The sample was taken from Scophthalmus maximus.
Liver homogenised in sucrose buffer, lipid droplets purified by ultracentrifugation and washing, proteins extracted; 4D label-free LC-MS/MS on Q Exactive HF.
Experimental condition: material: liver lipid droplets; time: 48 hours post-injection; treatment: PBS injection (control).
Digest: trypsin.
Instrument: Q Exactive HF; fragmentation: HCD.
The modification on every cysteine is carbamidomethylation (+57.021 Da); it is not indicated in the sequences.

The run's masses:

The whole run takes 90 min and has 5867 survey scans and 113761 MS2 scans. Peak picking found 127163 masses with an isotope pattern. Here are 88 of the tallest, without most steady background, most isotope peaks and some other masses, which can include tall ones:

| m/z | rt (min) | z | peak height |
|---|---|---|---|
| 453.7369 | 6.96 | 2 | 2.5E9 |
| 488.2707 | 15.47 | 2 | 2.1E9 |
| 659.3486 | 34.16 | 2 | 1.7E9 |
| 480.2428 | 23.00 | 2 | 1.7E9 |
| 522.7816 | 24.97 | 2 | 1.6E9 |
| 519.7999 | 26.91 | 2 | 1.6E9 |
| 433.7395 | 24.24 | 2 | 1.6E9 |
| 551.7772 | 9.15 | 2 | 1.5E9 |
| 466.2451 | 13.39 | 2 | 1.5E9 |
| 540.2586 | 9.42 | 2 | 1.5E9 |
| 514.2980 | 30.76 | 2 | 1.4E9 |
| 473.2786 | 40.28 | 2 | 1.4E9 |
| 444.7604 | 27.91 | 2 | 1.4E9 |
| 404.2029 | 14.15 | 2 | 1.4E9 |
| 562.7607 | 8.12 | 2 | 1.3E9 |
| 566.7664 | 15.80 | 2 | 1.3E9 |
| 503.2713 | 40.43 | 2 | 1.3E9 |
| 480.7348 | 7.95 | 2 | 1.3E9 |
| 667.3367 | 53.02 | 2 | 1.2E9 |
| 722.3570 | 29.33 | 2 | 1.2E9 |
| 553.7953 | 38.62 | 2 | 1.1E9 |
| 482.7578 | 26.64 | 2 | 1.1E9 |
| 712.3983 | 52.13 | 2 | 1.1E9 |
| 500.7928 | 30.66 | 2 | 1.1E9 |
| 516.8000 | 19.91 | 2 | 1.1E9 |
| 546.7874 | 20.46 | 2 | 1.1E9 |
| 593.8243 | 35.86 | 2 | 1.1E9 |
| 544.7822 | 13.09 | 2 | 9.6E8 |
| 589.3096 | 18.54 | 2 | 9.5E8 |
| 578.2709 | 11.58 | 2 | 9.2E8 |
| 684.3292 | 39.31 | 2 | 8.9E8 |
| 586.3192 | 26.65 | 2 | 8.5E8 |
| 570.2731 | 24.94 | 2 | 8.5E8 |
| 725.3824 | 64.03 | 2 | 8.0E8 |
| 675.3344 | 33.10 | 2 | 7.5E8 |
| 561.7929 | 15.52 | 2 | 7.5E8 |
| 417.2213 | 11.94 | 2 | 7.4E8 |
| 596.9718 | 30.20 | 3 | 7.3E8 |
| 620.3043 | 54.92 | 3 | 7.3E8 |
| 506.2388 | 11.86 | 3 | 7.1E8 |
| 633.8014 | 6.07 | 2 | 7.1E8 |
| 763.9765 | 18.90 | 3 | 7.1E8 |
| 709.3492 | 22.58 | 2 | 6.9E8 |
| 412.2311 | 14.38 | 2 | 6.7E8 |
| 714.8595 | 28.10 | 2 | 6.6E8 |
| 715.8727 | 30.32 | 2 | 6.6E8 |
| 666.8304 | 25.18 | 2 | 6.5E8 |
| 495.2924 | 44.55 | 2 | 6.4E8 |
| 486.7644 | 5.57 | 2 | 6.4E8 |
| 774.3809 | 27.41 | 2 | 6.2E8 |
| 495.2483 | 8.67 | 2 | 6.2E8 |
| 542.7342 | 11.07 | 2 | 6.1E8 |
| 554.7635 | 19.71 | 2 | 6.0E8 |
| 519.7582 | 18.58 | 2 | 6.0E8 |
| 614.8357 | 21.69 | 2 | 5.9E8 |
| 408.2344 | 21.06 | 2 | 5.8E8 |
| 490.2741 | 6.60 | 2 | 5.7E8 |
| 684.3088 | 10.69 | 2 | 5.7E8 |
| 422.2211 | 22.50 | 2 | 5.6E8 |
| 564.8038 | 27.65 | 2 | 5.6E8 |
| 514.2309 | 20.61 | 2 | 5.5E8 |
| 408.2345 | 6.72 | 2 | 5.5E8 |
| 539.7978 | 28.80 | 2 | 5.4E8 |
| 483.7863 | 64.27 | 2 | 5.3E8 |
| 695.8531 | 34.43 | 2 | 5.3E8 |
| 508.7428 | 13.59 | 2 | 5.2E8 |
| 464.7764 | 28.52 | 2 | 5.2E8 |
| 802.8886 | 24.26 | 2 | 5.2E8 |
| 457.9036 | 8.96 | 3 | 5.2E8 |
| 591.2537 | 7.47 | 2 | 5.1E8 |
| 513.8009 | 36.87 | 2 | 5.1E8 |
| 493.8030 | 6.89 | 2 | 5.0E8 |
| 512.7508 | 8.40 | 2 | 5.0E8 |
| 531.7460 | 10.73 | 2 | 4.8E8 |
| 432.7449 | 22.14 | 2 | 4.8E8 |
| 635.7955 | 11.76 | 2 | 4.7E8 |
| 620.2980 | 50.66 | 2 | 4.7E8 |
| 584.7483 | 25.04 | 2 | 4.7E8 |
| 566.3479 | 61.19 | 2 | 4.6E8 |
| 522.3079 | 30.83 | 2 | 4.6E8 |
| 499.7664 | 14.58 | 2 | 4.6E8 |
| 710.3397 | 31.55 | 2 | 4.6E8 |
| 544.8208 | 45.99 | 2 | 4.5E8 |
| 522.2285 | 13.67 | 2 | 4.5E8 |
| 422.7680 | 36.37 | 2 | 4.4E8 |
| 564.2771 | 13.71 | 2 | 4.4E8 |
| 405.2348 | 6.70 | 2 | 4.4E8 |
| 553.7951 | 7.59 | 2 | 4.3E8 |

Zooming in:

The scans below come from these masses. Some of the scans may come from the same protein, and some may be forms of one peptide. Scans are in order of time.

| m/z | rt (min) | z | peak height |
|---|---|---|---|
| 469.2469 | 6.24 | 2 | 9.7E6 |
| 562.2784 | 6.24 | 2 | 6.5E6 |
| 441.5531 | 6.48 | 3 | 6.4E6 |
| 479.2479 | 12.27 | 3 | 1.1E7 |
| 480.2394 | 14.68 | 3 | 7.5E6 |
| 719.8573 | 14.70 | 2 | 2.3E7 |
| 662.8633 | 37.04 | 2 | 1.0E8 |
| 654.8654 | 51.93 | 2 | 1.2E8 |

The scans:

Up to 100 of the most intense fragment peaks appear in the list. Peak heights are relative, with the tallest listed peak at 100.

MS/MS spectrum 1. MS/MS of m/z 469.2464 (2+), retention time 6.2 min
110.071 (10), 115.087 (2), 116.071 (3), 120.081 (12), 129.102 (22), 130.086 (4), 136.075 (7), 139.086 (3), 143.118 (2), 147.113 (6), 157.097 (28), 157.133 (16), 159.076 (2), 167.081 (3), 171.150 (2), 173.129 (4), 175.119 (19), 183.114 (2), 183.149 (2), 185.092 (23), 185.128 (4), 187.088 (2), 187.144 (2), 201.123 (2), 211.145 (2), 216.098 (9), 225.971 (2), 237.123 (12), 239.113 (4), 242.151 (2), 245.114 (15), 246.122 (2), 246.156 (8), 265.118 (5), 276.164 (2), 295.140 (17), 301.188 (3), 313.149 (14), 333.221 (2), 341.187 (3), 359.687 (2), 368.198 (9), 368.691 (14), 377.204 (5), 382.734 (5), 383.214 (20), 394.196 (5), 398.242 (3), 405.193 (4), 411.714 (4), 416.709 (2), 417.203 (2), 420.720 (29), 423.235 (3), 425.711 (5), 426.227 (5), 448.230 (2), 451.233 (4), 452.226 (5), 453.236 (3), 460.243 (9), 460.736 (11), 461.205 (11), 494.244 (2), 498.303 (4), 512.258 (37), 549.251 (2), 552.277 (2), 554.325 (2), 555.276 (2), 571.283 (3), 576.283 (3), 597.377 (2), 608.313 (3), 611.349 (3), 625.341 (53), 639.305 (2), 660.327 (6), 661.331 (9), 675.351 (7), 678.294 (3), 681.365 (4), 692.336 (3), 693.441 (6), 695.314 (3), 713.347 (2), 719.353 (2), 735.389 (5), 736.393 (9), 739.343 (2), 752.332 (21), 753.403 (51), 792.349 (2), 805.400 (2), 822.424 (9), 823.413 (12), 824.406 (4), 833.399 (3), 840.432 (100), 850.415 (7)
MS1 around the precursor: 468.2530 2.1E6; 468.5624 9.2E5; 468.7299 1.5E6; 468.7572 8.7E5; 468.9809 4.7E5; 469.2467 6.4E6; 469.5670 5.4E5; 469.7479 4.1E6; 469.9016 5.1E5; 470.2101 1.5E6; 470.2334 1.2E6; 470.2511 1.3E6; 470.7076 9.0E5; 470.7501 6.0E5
Matches:
1. PSQLEHAR: 99%
Fragment ions: imm. H (110.071); a2 (157.097); b2-H2O (167.081); y1 (175.119); b2 (185.092); internal SQ (216.098); internal QL (242.151); y2 (246.156); b3-H2O (295.140); b3 (313.149); y6-H2O 2+ (368.198); y6-NH3 2+ (368.691); y6 2+ (377.204); y3 (383.214); y7-H2O 2+ (411.714); y7 2+ (420.720); internal LEHA (451.233); p-H2O 2+ (460.243); p-NH3 2+ (460.736); y4-H2O (494.244); y4 (512.258); b5 (555.276); y5-NH3 (608.313); y5 (625.341); b6 (692.336); y6-H2O (735.389); y6 (753.403); y7-H2O (822.424); y7 (840.432)

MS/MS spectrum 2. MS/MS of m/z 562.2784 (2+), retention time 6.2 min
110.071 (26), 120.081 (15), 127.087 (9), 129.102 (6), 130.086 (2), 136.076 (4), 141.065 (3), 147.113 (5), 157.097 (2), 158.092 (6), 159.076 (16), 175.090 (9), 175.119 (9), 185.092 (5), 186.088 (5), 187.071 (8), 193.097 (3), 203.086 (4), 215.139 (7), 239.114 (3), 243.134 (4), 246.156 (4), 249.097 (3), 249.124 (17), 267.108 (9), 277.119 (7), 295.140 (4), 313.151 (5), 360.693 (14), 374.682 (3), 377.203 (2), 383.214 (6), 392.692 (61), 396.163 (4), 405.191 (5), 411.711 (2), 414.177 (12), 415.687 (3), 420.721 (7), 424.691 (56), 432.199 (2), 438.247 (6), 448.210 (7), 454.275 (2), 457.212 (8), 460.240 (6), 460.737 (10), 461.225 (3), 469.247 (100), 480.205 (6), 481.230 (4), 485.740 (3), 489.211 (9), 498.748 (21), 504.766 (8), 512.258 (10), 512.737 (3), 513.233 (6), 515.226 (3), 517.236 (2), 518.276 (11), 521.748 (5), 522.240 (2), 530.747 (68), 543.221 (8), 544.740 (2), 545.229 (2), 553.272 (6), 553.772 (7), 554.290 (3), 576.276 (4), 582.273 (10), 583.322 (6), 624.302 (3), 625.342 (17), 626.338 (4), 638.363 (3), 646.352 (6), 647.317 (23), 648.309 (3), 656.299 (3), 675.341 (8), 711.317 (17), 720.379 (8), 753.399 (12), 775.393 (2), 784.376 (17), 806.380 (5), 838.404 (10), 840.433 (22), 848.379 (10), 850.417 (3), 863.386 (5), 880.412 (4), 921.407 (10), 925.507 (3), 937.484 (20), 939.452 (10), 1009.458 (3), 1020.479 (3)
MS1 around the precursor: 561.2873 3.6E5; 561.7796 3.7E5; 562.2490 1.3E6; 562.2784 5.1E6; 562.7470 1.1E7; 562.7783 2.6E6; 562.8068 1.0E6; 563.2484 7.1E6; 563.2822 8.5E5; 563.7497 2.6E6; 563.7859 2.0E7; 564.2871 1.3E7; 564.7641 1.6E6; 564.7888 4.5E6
Relative to scan 1, this peptide measures about 186.06 Da heavier. The two peak together, so the shorter may have broken off the longer in the ion source. The peaks in common include that scan's y2, y3, y4, y5, y6, y6 2+, y7 and y7 2+.
Matches:
1. DAPSQLEHAR: 99%
Fragment ions: imm. H (110.071); y1-NH3 (158.092); a2 (159.076); y1 (175.119); b2 (187.071); y2 (246.156); internal PSQ-H2O (295.140); internal PSQ (313.151); y6 2+ (377.203); y3 (383.214); y7-H2O 2+ (411.711); y7 2+ (420.721); y8-H2O 2+ (460.240); y8-NH3 2+ (460.737); y8 2+ (469.247); y9 2+ (504.766); y4 (512.258); p-H2O 2+ (553.272); p-H2O 2+ isotope (553.772); y5 (625.342); y6 (753.399); y7 (840.433); y8 (937.484)

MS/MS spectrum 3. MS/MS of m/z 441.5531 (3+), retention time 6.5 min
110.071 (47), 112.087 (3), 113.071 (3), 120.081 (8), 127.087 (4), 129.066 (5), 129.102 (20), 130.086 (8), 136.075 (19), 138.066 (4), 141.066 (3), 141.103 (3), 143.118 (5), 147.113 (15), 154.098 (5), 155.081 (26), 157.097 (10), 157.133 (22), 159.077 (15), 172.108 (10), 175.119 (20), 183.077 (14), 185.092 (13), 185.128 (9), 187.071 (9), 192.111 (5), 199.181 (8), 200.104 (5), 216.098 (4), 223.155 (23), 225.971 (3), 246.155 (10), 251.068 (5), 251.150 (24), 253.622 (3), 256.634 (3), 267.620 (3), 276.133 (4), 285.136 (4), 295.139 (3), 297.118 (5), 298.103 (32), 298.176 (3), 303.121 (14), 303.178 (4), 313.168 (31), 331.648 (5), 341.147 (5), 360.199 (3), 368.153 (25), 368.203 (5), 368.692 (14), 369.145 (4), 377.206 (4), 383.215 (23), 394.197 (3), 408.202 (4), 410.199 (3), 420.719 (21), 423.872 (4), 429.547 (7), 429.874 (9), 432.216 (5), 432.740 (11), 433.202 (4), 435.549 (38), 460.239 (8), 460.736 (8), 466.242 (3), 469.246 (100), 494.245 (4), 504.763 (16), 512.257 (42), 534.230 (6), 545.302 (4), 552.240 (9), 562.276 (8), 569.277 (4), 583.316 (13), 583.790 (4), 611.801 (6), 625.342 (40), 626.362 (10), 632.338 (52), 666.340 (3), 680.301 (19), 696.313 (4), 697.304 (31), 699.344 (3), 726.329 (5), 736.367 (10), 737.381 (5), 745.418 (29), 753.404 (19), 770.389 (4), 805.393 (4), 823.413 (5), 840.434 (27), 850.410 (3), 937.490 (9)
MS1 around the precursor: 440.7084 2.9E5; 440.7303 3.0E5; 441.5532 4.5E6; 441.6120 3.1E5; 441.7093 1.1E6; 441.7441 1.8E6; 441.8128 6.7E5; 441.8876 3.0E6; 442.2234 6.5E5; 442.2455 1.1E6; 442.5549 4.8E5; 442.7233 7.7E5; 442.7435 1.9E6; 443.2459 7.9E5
Against scan 2, the neutral mass is about 199.10 Da heavier. Shared peaks include that scan's y5, y6, y6 2+, y7, y7 2+, y8, y8 2+ and y9 2+.
Matches:
1. QADAPSQLEHAR: 99%
Fragment ions: imm. H (110.071); imm. R-NH3 (112.087); internal PS-CO (157.097); internal AD-CO (159.077); a2 (172.108); y1 (175.119); b2-NH3 (183.077); internal PS (185.092); internal AD (187.071); y3 2+ (192.111); b2 (200.104); internal SQ (216.098); y2 (246.155); y4 2+ (256.634); b3-H2O (297.118); b3-NH3 (298.103); b4-H2O (368.153); y6-H2O 2+ (368.203); y6-NH3 2+ (368.692); b4-NH3 (369.145); y6 2+ (377.206); y3 (383.215); y7 2+ (420.719); p-H2O 3+ (435.549); y8-H2O 2+ (460.239); y8-NH3 2+ (460.736); y8 2+ (469.246); y4-H2O (494.245); y9 2+ (504.763); y4 (512.257); b6-H2O (552.240); y10 2+ (562.276); y5 (625.342); b7-H2O (680.301); y6-NH3 (736.367); y6 (753.404); y7-NH3 (823.413); y7 (840.434); y8 (937.490)

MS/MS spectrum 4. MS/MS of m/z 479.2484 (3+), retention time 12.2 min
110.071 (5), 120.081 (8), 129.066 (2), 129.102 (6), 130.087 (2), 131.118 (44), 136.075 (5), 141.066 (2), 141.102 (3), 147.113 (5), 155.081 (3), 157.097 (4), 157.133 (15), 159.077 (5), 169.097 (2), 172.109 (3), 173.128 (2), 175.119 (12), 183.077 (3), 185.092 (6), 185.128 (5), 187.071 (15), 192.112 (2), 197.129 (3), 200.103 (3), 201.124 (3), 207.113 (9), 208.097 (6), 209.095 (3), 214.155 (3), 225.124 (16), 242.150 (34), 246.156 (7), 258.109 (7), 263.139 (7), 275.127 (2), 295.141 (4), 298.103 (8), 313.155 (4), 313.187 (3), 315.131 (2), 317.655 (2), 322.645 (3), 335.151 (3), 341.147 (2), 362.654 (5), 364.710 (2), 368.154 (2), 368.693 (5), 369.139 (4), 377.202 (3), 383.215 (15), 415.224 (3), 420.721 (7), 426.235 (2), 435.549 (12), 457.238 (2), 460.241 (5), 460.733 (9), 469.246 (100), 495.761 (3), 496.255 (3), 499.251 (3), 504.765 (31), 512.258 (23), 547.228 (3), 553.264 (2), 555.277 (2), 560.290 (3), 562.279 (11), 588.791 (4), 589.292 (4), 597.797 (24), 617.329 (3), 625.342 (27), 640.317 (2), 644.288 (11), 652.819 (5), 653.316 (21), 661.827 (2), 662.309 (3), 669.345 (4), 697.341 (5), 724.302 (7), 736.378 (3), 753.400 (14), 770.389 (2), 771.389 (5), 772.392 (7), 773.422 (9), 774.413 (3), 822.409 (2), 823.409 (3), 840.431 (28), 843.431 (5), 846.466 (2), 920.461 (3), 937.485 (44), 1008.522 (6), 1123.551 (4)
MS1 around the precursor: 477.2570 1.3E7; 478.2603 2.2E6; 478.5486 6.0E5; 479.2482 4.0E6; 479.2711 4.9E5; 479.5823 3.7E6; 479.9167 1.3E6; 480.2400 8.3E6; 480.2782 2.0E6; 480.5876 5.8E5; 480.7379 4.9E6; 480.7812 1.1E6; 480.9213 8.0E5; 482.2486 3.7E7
Compared with scan 3, this peptide measures about 113.09 Da heavier. The peaks in common include that scan's y6, y6 2+, y7, y7 2+, y8, y8 2+, y9 2+ and y10 2+. Moved by the same mass: that scan's b2 to 313.187 (b3 here).
Matches:
1. LQADAPSQLEHAR: 99%
Fragment ions: imm. H (110.071); internal AP-CO (141.102); internal PS-CO (157.097); internal AD-CO (159.077); internal AP (169.097); internal QA-CO (172.109); y1 (175.119); internal PS (185.092); internal AD (187.071); y3 2+ (192.112); internal QA (200.103); a2 (214.155); b2-NH3 (225.124); b2 (242.150); y2 (246.156); internal ADA (258.109); b3 (313.187); internal QAD (315.131); y6-NH3 2+ (368.693); y6 2+ (377.202); y3 (383.215); y7 2+ (420.721); internal PSQL (426.235); y8-H2O 2+ (460.241); y8-NH3 2+ (460.733); y8 2+ (469.246); y9-H2O 2+ (495.761); y9-NH3 2+ (496.255); b5 (499.251); y9 2+ (504.765); y4 (512.258); internal PSQLE (555.277); y10 2+ (562.279); y11-H2O 2+ (588.791); y11-H2O 2+ isotope (589.292); y11 2+ (597.797); y5 (625.342); y12-H2O 2+ (652.819); y12-NH3 2+ (653.316); y12 2+ (661.827); y6-NH3 (736.378); y6 (753.400); y7-NH3 (823.409); y7 (840.431); y8-NH3 (920.461); y8 (937.485); y9 (1008.522); y10 (1123.551)

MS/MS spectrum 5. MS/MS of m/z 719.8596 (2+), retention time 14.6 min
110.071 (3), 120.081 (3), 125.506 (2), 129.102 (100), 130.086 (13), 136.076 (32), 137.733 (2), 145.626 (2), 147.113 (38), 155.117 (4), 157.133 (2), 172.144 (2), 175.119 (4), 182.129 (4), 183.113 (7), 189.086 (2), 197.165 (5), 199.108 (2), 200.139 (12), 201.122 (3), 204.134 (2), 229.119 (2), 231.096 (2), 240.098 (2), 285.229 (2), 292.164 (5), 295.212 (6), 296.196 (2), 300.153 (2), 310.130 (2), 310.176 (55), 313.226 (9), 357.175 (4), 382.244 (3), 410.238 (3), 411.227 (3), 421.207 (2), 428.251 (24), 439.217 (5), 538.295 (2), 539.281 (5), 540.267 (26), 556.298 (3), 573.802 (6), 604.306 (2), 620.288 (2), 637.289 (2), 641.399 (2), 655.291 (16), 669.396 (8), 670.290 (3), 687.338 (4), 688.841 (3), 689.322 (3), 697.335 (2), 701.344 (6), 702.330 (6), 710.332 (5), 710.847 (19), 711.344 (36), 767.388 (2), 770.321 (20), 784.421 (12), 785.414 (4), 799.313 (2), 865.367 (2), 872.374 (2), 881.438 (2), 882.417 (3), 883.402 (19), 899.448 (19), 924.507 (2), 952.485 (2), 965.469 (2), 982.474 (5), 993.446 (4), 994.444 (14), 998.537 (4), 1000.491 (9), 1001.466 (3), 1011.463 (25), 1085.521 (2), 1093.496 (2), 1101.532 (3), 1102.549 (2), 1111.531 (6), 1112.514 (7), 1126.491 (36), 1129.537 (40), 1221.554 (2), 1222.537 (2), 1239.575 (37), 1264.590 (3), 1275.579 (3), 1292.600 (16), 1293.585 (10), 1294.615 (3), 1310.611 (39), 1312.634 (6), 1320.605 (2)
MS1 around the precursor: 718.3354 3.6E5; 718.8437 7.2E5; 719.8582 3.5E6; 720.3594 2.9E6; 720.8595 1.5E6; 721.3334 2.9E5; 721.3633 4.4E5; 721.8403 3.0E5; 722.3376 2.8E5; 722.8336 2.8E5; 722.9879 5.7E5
Matches:
1. KALDQLDDTEYK: 99%
Fragment ions: y1-H2O (129.102); y1-NH3 (130.086); imm. Y (136.076); y1 (147.113); a2 (172.144); b2-H2O (182.129); b2-NH3 (183.113); b2 (200.139); internal LD-CO (201.122); internal LD (229.119); internal TE (231.096); a3 (285.229); y2-H2O (292.164); b3-H2O (295.212); b3-NH3 (296.196); internal ALD (300.153); y2 (310.176); b3 (313.226); internal LDQ (357.175); b4-H2O (410.238); b4-NH3 (411.227); y3-H2O (421.207); b4 (428.251); y3 (439.217); b5-H2O (538.295); b5-NH3 (539.281); y4 (540.267); y10 2+ (620.288); y5-H2O (637.289); a6 (641.399); y5 (655.291); b6 (669.396); p-H2O 2+ (710.847); p-NH3 2+ (711.344); b7-NH3 (767.388); y6 (770.321); b7 (784.421); b8-H2O (881.438); b8-NH3 (882.417); y7 (883.402); b8 (899.448); y8-H2O (993.446); y8-NH3 (994.444); b9 (1000.491); y8 (1011.463); b10-H2O (1111.531); b10-NH3 (1112.514); y9 (1126.491); b10 (1129.537); y10-H2O (1221.554); y10-NH3 (1222.537); y10 (1239.575); b11-NH3 (1275.579); b11 (1292.600); y11-NH3 (1293.585); y11 (1310.611)

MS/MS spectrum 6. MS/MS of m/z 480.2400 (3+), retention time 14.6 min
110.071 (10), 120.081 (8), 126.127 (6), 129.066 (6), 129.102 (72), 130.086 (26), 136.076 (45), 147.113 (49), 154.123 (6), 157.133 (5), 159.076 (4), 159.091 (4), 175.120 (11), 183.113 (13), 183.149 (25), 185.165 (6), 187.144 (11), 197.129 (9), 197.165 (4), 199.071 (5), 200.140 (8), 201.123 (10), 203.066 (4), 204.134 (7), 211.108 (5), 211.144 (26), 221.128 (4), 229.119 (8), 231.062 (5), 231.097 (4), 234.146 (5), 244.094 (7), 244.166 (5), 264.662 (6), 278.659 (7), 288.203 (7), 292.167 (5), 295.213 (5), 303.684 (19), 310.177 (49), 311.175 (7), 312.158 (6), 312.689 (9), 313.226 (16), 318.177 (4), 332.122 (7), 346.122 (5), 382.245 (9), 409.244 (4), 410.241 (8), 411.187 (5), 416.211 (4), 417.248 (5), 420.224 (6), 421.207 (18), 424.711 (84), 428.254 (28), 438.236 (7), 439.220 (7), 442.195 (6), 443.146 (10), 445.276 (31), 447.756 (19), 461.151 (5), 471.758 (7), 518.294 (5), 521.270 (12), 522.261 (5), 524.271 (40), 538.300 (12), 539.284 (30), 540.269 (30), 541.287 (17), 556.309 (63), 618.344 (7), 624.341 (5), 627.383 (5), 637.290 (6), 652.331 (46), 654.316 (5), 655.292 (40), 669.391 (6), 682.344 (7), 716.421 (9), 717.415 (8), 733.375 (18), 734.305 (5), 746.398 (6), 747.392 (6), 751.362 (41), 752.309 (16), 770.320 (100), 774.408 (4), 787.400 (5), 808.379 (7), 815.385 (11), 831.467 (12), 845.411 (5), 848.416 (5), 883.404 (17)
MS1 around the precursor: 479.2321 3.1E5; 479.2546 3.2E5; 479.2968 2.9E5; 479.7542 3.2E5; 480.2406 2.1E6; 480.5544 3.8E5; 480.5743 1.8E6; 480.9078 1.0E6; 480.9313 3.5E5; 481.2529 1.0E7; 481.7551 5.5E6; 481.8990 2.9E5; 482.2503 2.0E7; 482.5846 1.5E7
Same neutral mass as scan 5, in a different charge state and at about the same time. Shared peaks include that scan's b6, y1, y2, y3, y4, y5, y6 and y7.
Matches:
1. KALDQLDDTEYK: 99%
Fragment ions: y1-H2O (129.102); y1-NH3 (130.086); imm. Y (136.076); y1 (147.113); b2-NH3 (183.113); b2 (200.140); internal LD-CO (201.123); internal DD-CO (203.066); y3-H2O 2+ (211.108); internal LD (229.119); internal DD (231.062); internal TE (231.097); internal DQ (244.094); b5 2+ (278.659); y2-H2O (292.167); b3-H2O (295.213); y2 (310.177); b3 (313.226); internal DTE (346.122); b4-H2O (410.241); y3-H2O (421.207); b4 (428.254); y3 (439.220); internal DDTE (461.151); y4-H2O (522.261); b5-H2O (538.300); b5-NH3 (539.284); y4 (540.269); b5 (556.309); y5-H2O (637.290); y5 (655.292); b6 (669.391); y6-H2O (752.309); y6 (770.320); y7 (883.404)

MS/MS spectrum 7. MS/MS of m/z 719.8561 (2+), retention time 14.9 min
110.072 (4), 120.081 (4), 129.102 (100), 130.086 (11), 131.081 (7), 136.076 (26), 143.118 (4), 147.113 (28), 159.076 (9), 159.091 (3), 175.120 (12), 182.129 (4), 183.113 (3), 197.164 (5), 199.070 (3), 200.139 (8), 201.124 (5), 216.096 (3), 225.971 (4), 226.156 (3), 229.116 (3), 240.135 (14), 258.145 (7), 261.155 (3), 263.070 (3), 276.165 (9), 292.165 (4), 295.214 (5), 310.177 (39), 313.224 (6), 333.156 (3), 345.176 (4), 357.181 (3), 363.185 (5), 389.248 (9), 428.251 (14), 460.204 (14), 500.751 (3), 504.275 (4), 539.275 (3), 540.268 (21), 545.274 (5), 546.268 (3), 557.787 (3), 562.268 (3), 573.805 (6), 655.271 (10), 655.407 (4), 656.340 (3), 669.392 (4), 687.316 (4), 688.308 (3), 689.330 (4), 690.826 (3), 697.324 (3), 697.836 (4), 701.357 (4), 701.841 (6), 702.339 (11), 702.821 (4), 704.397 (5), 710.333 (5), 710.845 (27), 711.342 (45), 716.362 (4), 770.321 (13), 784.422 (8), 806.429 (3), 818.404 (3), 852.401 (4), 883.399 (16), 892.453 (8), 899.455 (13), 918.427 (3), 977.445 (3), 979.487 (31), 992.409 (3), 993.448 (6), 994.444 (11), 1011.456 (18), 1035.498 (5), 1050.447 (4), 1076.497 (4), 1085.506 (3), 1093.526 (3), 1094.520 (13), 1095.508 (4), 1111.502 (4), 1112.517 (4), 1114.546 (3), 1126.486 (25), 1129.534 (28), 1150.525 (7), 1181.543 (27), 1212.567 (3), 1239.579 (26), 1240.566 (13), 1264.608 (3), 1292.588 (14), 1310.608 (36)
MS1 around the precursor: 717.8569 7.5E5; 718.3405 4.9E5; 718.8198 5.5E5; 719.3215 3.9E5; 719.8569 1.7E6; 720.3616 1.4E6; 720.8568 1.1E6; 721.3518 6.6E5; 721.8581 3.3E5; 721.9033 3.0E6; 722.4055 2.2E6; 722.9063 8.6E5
The same neutral mass as scan 6, at another charge and at about the same time. Recurring here: that scan's b3, b4, b6, y1, y2, y4, y6 and y7.
Matches:
1. KALDQLDDTEYK: 99%
Fragment ions: y1-H2O (129.102); y1-NH3 (130.086); imm. Y (136.076); y1 (147.113); b2-H2O (182.129); b2-NH3 (183.113); b2 (200.139); internal LD-CO (201.124); internal LD (229.116); y2-H2O (292.165); b3-H2O (295.214); y2 (310.177); b3 (313.224); b4 (428.251); b9 2+ (500.751); b5-NH3 (539.275); y4 (540.268); b6 (669.392); p-H2O 2+ (710.845); p-NH3 2+ (711.342); y6 (770.321); b7 (784.422); y7 (883.399); b8 (899.455); y8-H2O (993.448); y8-NH3 (994.444); y8 (1011.456); b10-NH3 (1112.517); y9 (1126.486); b10 (1129.534); y10 (1239.579); a11 (1264.608); b11 (1292.588); y11 (1310.608)

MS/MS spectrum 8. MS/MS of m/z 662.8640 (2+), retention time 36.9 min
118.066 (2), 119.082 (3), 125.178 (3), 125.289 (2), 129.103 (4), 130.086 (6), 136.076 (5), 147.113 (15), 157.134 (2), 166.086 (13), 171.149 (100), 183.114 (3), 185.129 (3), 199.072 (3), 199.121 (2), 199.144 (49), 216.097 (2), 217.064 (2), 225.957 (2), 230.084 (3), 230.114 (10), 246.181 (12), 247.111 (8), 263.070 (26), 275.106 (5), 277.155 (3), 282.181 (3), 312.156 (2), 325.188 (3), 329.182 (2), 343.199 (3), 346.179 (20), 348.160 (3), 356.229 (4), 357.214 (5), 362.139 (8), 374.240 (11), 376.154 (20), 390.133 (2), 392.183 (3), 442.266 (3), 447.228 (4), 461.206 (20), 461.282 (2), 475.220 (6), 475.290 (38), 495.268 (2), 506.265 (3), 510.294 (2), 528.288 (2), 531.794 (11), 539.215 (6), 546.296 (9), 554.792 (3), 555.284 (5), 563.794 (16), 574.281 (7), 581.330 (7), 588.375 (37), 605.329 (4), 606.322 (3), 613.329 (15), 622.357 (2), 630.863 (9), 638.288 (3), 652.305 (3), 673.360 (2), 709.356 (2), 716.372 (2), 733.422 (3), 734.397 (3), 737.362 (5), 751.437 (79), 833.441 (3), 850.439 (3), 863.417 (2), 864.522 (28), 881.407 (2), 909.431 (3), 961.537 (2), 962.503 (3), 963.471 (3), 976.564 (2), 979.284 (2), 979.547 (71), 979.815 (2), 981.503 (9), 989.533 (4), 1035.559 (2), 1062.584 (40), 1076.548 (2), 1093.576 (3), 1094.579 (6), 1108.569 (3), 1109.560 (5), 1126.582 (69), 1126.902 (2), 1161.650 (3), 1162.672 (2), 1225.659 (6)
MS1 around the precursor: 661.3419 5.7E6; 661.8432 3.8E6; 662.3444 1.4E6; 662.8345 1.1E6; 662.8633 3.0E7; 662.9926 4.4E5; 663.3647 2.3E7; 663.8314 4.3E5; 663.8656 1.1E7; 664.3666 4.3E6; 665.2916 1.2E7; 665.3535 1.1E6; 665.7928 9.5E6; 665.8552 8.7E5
Matches:
1. VVM(+15.99)DLYLTQVK: 99%
Fragment ions: y1-H2O (129.103); y1-NH3 (130.086); imm. Y (136.076); y1 (147.113); a2 (171.149); b2 (199.144); internal TQ (230.114); y2 (246.181); internal VM(+15.99) (247.111); internal M(+15.99)D (263.070); internal LY (277.155); b3-CH4SO (282.181); internal LTQ-H2O (325.188); internal TQV (329.182); internal LTQ (343.199); b3 (346.179); y3-H2O (356.229); y3-NH3 (357.214); internal VM(+15.99)D (362.139); y3 (374.240); internal M(+15.99)DL (376.154); internal DLY (392.183); internal LTQV (442.266); b4 (461.206); internal VM(+15.99)DL (475.220); y4 (475.290); internal YLTQ (506.265); b5-CH4SO (510.294); y9-CH4SO 2+ (531.794); internal M(+15.99)DLY (539.215); y9-H2O 2+ (554.792); y9-NH3 2+ (555.284); y9 2+ (563.794); y10-CH4SO 2+ (581.330); y5 (588.375); y10 2+ (613.329); p-CH4SO 2+ (630.863); b6-CH4SO (673.360); y6-H2O (733.422); y6 (751.437); b7 (850.439); y7 (864.522); y8-H2O (961.537); y8 (979.547); y9-CH4SO (1062.584); y9-H2O (1108.569); y9-NH3 (1109.560); y9 (1126.582); y10-CH4SO (1161.650); y10 (1225.659)

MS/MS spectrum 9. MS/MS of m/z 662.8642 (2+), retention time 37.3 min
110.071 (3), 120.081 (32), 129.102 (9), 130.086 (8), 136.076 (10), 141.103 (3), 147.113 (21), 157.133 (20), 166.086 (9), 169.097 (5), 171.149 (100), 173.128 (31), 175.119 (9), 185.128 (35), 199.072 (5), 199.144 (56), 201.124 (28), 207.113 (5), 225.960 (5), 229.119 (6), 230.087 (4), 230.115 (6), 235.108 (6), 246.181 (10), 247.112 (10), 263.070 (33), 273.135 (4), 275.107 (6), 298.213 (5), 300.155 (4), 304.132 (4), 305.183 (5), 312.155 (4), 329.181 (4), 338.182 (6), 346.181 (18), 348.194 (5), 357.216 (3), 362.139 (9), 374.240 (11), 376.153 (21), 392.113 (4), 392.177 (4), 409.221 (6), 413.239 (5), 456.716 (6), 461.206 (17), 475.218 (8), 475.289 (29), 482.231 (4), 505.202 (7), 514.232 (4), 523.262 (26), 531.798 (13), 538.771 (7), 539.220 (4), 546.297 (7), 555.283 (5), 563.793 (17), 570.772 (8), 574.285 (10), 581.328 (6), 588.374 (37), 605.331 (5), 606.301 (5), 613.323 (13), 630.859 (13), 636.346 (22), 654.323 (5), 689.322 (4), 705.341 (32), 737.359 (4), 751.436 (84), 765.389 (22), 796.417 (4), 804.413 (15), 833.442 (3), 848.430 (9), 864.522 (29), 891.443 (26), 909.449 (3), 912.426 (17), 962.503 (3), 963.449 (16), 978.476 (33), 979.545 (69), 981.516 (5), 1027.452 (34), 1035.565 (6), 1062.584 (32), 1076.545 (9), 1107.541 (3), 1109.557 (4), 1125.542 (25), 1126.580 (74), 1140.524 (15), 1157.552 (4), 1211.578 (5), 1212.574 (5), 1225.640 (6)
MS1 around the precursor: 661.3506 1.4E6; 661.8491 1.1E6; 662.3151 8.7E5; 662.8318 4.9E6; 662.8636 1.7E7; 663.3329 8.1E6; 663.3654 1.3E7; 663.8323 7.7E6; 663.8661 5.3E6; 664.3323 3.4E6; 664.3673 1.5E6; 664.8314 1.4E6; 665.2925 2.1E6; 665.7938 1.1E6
The same precursor as scan 8 and at about the same time. The peaks in common include that scan's y5, y6, y7, y8, y9, y9 2+, y10 and y10 2+.
Matches:
1. VVM(+15.99)DLYLTQVK: 99%
Fragment ions: y1-H2O (129.102); y1-NH3 (130.086); imm. Y (136.076); y1 (147.113); a2 (171.149); b2 (199.144); internal DL (229.119); internal TQ (230.115); y2 (246.181); internal VM(+15.99) (247.112); internal M(+15.99)D (263.070); internal TQV (329.181); b3 (346.181); y3-NH3 (357.216); internal VM(+15.99)D (362.139); y3 (374.240); internal M(+15.99)DL (376.153); b4 (461.206); y4 (475.289); y9-CH4SO 2+ (531.798); internal M(+15.99)DLY (539.220); a5 (546.297); y9-NH3 2+ (555.283); y9 2+ (563.793); b5 (574.285); y10-CH4SO 2+ (581.328); y5 (588.374); y10 2+ (613.323); b6 (737.359); y6 (751.436); y7 (864.522); y8 (979.545); y9-CH4SO (1062.584); y9-NH3 (1109.557); y9 (1126.580); y10 (1225.640)
Probably mixed in: SLFSSVGDVESAK/2 at m/z 663.33, with b2 (201.124); y3 (305.183); b3 (348.194); y7 (705.341); y8 (804.413); y9 (891.443); y10 (978.476); y11 (1125.542)

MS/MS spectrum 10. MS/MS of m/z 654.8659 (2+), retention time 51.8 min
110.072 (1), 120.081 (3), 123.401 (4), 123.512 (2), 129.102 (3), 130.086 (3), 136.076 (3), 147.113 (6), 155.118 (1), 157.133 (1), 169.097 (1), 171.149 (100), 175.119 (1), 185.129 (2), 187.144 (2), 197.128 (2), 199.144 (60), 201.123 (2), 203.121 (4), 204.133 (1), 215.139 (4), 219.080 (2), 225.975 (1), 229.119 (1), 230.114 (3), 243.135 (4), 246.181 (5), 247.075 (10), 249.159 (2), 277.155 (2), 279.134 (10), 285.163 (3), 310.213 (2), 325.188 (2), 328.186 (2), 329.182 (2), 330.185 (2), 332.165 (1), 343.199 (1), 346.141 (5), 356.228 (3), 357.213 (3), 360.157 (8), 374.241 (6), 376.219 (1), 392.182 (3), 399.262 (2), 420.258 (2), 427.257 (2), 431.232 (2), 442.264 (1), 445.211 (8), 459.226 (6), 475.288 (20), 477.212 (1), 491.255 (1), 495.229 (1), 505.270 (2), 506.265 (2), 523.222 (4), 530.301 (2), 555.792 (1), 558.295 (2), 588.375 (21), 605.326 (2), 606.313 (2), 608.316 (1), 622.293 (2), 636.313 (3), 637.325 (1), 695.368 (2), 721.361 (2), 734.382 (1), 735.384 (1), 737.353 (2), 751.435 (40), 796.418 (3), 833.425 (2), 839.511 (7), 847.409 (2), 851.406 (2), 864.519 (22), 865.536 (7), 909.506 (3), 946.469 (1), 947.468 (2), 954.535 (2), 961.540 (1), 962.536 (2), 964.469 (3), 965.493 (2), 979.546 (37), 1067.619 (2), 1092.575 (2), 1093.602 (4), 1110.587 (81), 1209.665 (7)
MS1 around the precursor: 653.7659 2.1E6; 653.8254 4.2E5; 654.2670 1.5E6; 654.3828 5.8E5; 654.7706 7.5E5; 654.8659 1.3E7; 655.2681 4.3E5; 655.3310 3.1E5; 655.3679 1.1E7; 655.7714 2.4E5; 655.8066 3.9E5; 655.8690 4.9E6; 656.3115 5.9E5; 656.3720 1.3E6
Against scan 8, the neutral mass is about 16.00 Da lighter. Shared peaks include that scan's y1, y2, y3, y4, y5, y6, y7 and y8. Moved by the same mass, divided by the ion's charge: scan 8's b3 to 330.185, b4 to 445.211, y9 to 1110.587, y9 2+ to 555.792, y10 to 1209.665.
Matches:
1. VVMDLYLTQVK: 99%
Fragment ions: y1-H2O (129.102); y1-NH3 (130.086); imm. Y (136.076); y1 (147.113); a2 (171.149); internal LT-CO (187.144); internal LT-H2O (197.128); b2 (199.144); internal DL-CO (201.123); internal LT (215.139); internal MD-CO (219.080); internal DL (229.119); internal TQ (230.114); y2 (246.181); internal MD (247.075); internal LY-CO (249.159); internal LY (277.155); internal LTQ-H2O (325.188); internal TQV (329.182); b3 (330.185); internal LTQ (343.199); internal VMD (346.141); y3-H2O (356.228); y3-NH3 (357.213); internal MDL (360.157); y3 (374.241); y6 2+ (376.219); internal DLY (392.182); internal LTQV (442.264); b4 (445.211); internal VMDL (459.226); y4 (475.288); internal DLYL (505.270); internal YLTQ (506.265); internal MDLY (523.222); a5 (530.301); y9 2+ (555.792); b5 (558.295); y5 (588.375); y10 2+ (605.326); b6 (721.361); y6 (751.435); y7 (864.519); y8-H2O (961.540); y8 (979.546); y9-H2O (1092.575); y9 (1110.587); y10 (1209.665)

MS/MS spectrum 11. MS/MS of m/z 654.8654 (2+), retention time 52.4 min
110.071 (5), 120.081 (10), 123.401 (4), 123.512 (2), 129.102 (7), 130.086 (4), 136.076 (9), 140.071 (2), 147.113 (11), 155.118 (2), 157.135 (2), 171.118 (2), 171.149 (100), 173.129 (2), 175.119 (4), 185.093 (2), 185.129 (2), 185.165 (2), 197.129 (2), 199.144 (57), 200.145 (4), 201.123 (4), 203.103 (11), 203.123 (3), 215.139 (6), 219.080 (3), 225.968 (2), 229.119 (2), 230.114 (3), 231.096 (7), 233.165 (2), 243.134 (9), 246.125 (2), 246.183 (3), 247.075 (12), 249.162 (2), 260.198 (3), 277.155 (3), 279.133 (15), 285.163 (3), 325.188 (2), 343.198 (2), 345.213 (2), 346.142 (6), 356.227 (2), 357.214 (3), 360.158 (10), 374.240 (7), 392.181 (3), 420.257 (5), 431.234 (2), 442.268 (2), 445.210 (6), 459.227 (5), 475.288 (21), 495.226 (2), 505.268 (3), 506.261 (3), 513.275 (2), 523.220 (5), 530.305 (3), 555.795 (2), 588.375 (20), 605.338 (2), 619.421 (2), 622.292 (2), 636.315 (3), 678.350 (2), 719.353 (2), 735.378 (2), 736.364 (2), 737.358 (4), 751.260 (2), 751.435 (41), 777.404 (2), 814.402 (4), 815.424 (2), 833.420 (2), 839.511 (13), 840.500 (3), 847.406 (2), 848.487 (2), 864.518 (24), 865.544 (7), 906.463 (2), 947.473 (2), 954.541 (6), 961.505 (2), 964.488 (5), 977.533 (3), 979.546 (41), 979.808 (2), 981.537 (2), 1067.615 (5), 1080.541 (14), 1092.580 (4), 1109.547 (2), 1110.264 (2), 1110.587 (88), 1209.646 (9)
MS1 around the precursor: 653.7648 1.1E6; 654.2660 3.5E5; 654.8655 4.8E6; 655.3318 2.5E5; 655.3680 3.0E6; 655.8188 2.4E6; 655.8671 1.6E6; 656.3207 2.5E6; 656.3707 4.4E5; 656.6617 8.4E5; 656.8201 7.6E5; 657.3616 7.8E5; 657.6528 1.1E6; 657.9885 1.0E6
The same precursor as scan 10. Shared peaks include scan 10's y4, y5, y6, y7, y8, y9, y9 2+ and y10.
Matches:
1. VVMDLYLTQVK: 99%
Fragment ions: y1-H2O (129.102); y1-NH3 (130.086); imm. Y (136.076); y1 (147.113); a2 (171.149); internal LT-H2O (197.129); b2 (199.144); b2 isotope (200.145); internal DL-CO (201.123); internal LT (215.139); internal MD-CO (219.080); internal DL (229.119); internal TQ (230.114); y2 (246.183); internal MD (247.075); internal LY-CO (249.162); internal LY (277.155); internal LTQ-H2O (325.188); internal LTQ (343.198); internal VMD (346.142); y3-H2O (356.227); y3-NH3 (357.214); internal MDL (360.158); y3 (374.240); internal DLY (392.181); internal LTQV (442.268); b4 (445.210); internal VMDL (459.227); y4 (475.288); internal DLYL (505.268); internal YLTQ (506.261); internal MDLY (523.220); y9 2+ (555.795); y5 (588.375); y6 (751.435); y7 (864.518); y8 (979.546); y9-H2O (1092.580); y9 (1110.587); y10 (1209.646)

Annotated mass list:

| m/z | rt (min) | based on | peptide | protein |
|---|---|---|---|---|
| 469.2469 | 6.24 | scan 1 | PSQLEHAR | Apolipoprotein AI (A0A2U9B5W9) |
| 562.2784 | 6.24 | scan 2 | DAPSQLEHAR | Apolipoprotein AI (A0A2U9B5W9) |
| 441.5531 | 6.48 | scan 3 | QADAPSQLEHAR | Apolipoprotein AI (A0A2U9B5W9) |
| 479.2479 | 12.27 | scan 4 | LQADAPSQLEHAR | Apolipoprotein AI (A0A2U9B5W9) |
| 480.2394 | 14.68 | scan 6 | KALDQLDDTEYK | Apolipoprotein AI (A0A2U9B5W9) |
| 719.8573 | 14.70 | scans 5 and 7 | KALDQLDDTEYK | Apolipoprotein AI (A0A2U9B5W9) |
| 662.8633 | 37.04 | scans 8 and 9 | VVM(+15.99)DLYLTQVK | Apolipoprotein AI (A0A2U9B5W9) |
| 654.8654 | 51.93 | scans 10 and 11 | VVMDLYLTQVK | Apolipoprotein AI (A0A2U9B5W9) |

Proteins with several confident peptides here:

- Scans 1, 2, 3, 4, 5, 6, 7, 8, 9, 10 and 11: 6 peptides of Apolipoprotein AI (F2P81_017461, A0A2U9B5W9). These scans cover residues 21-44 and 49-60 of its 263 residues.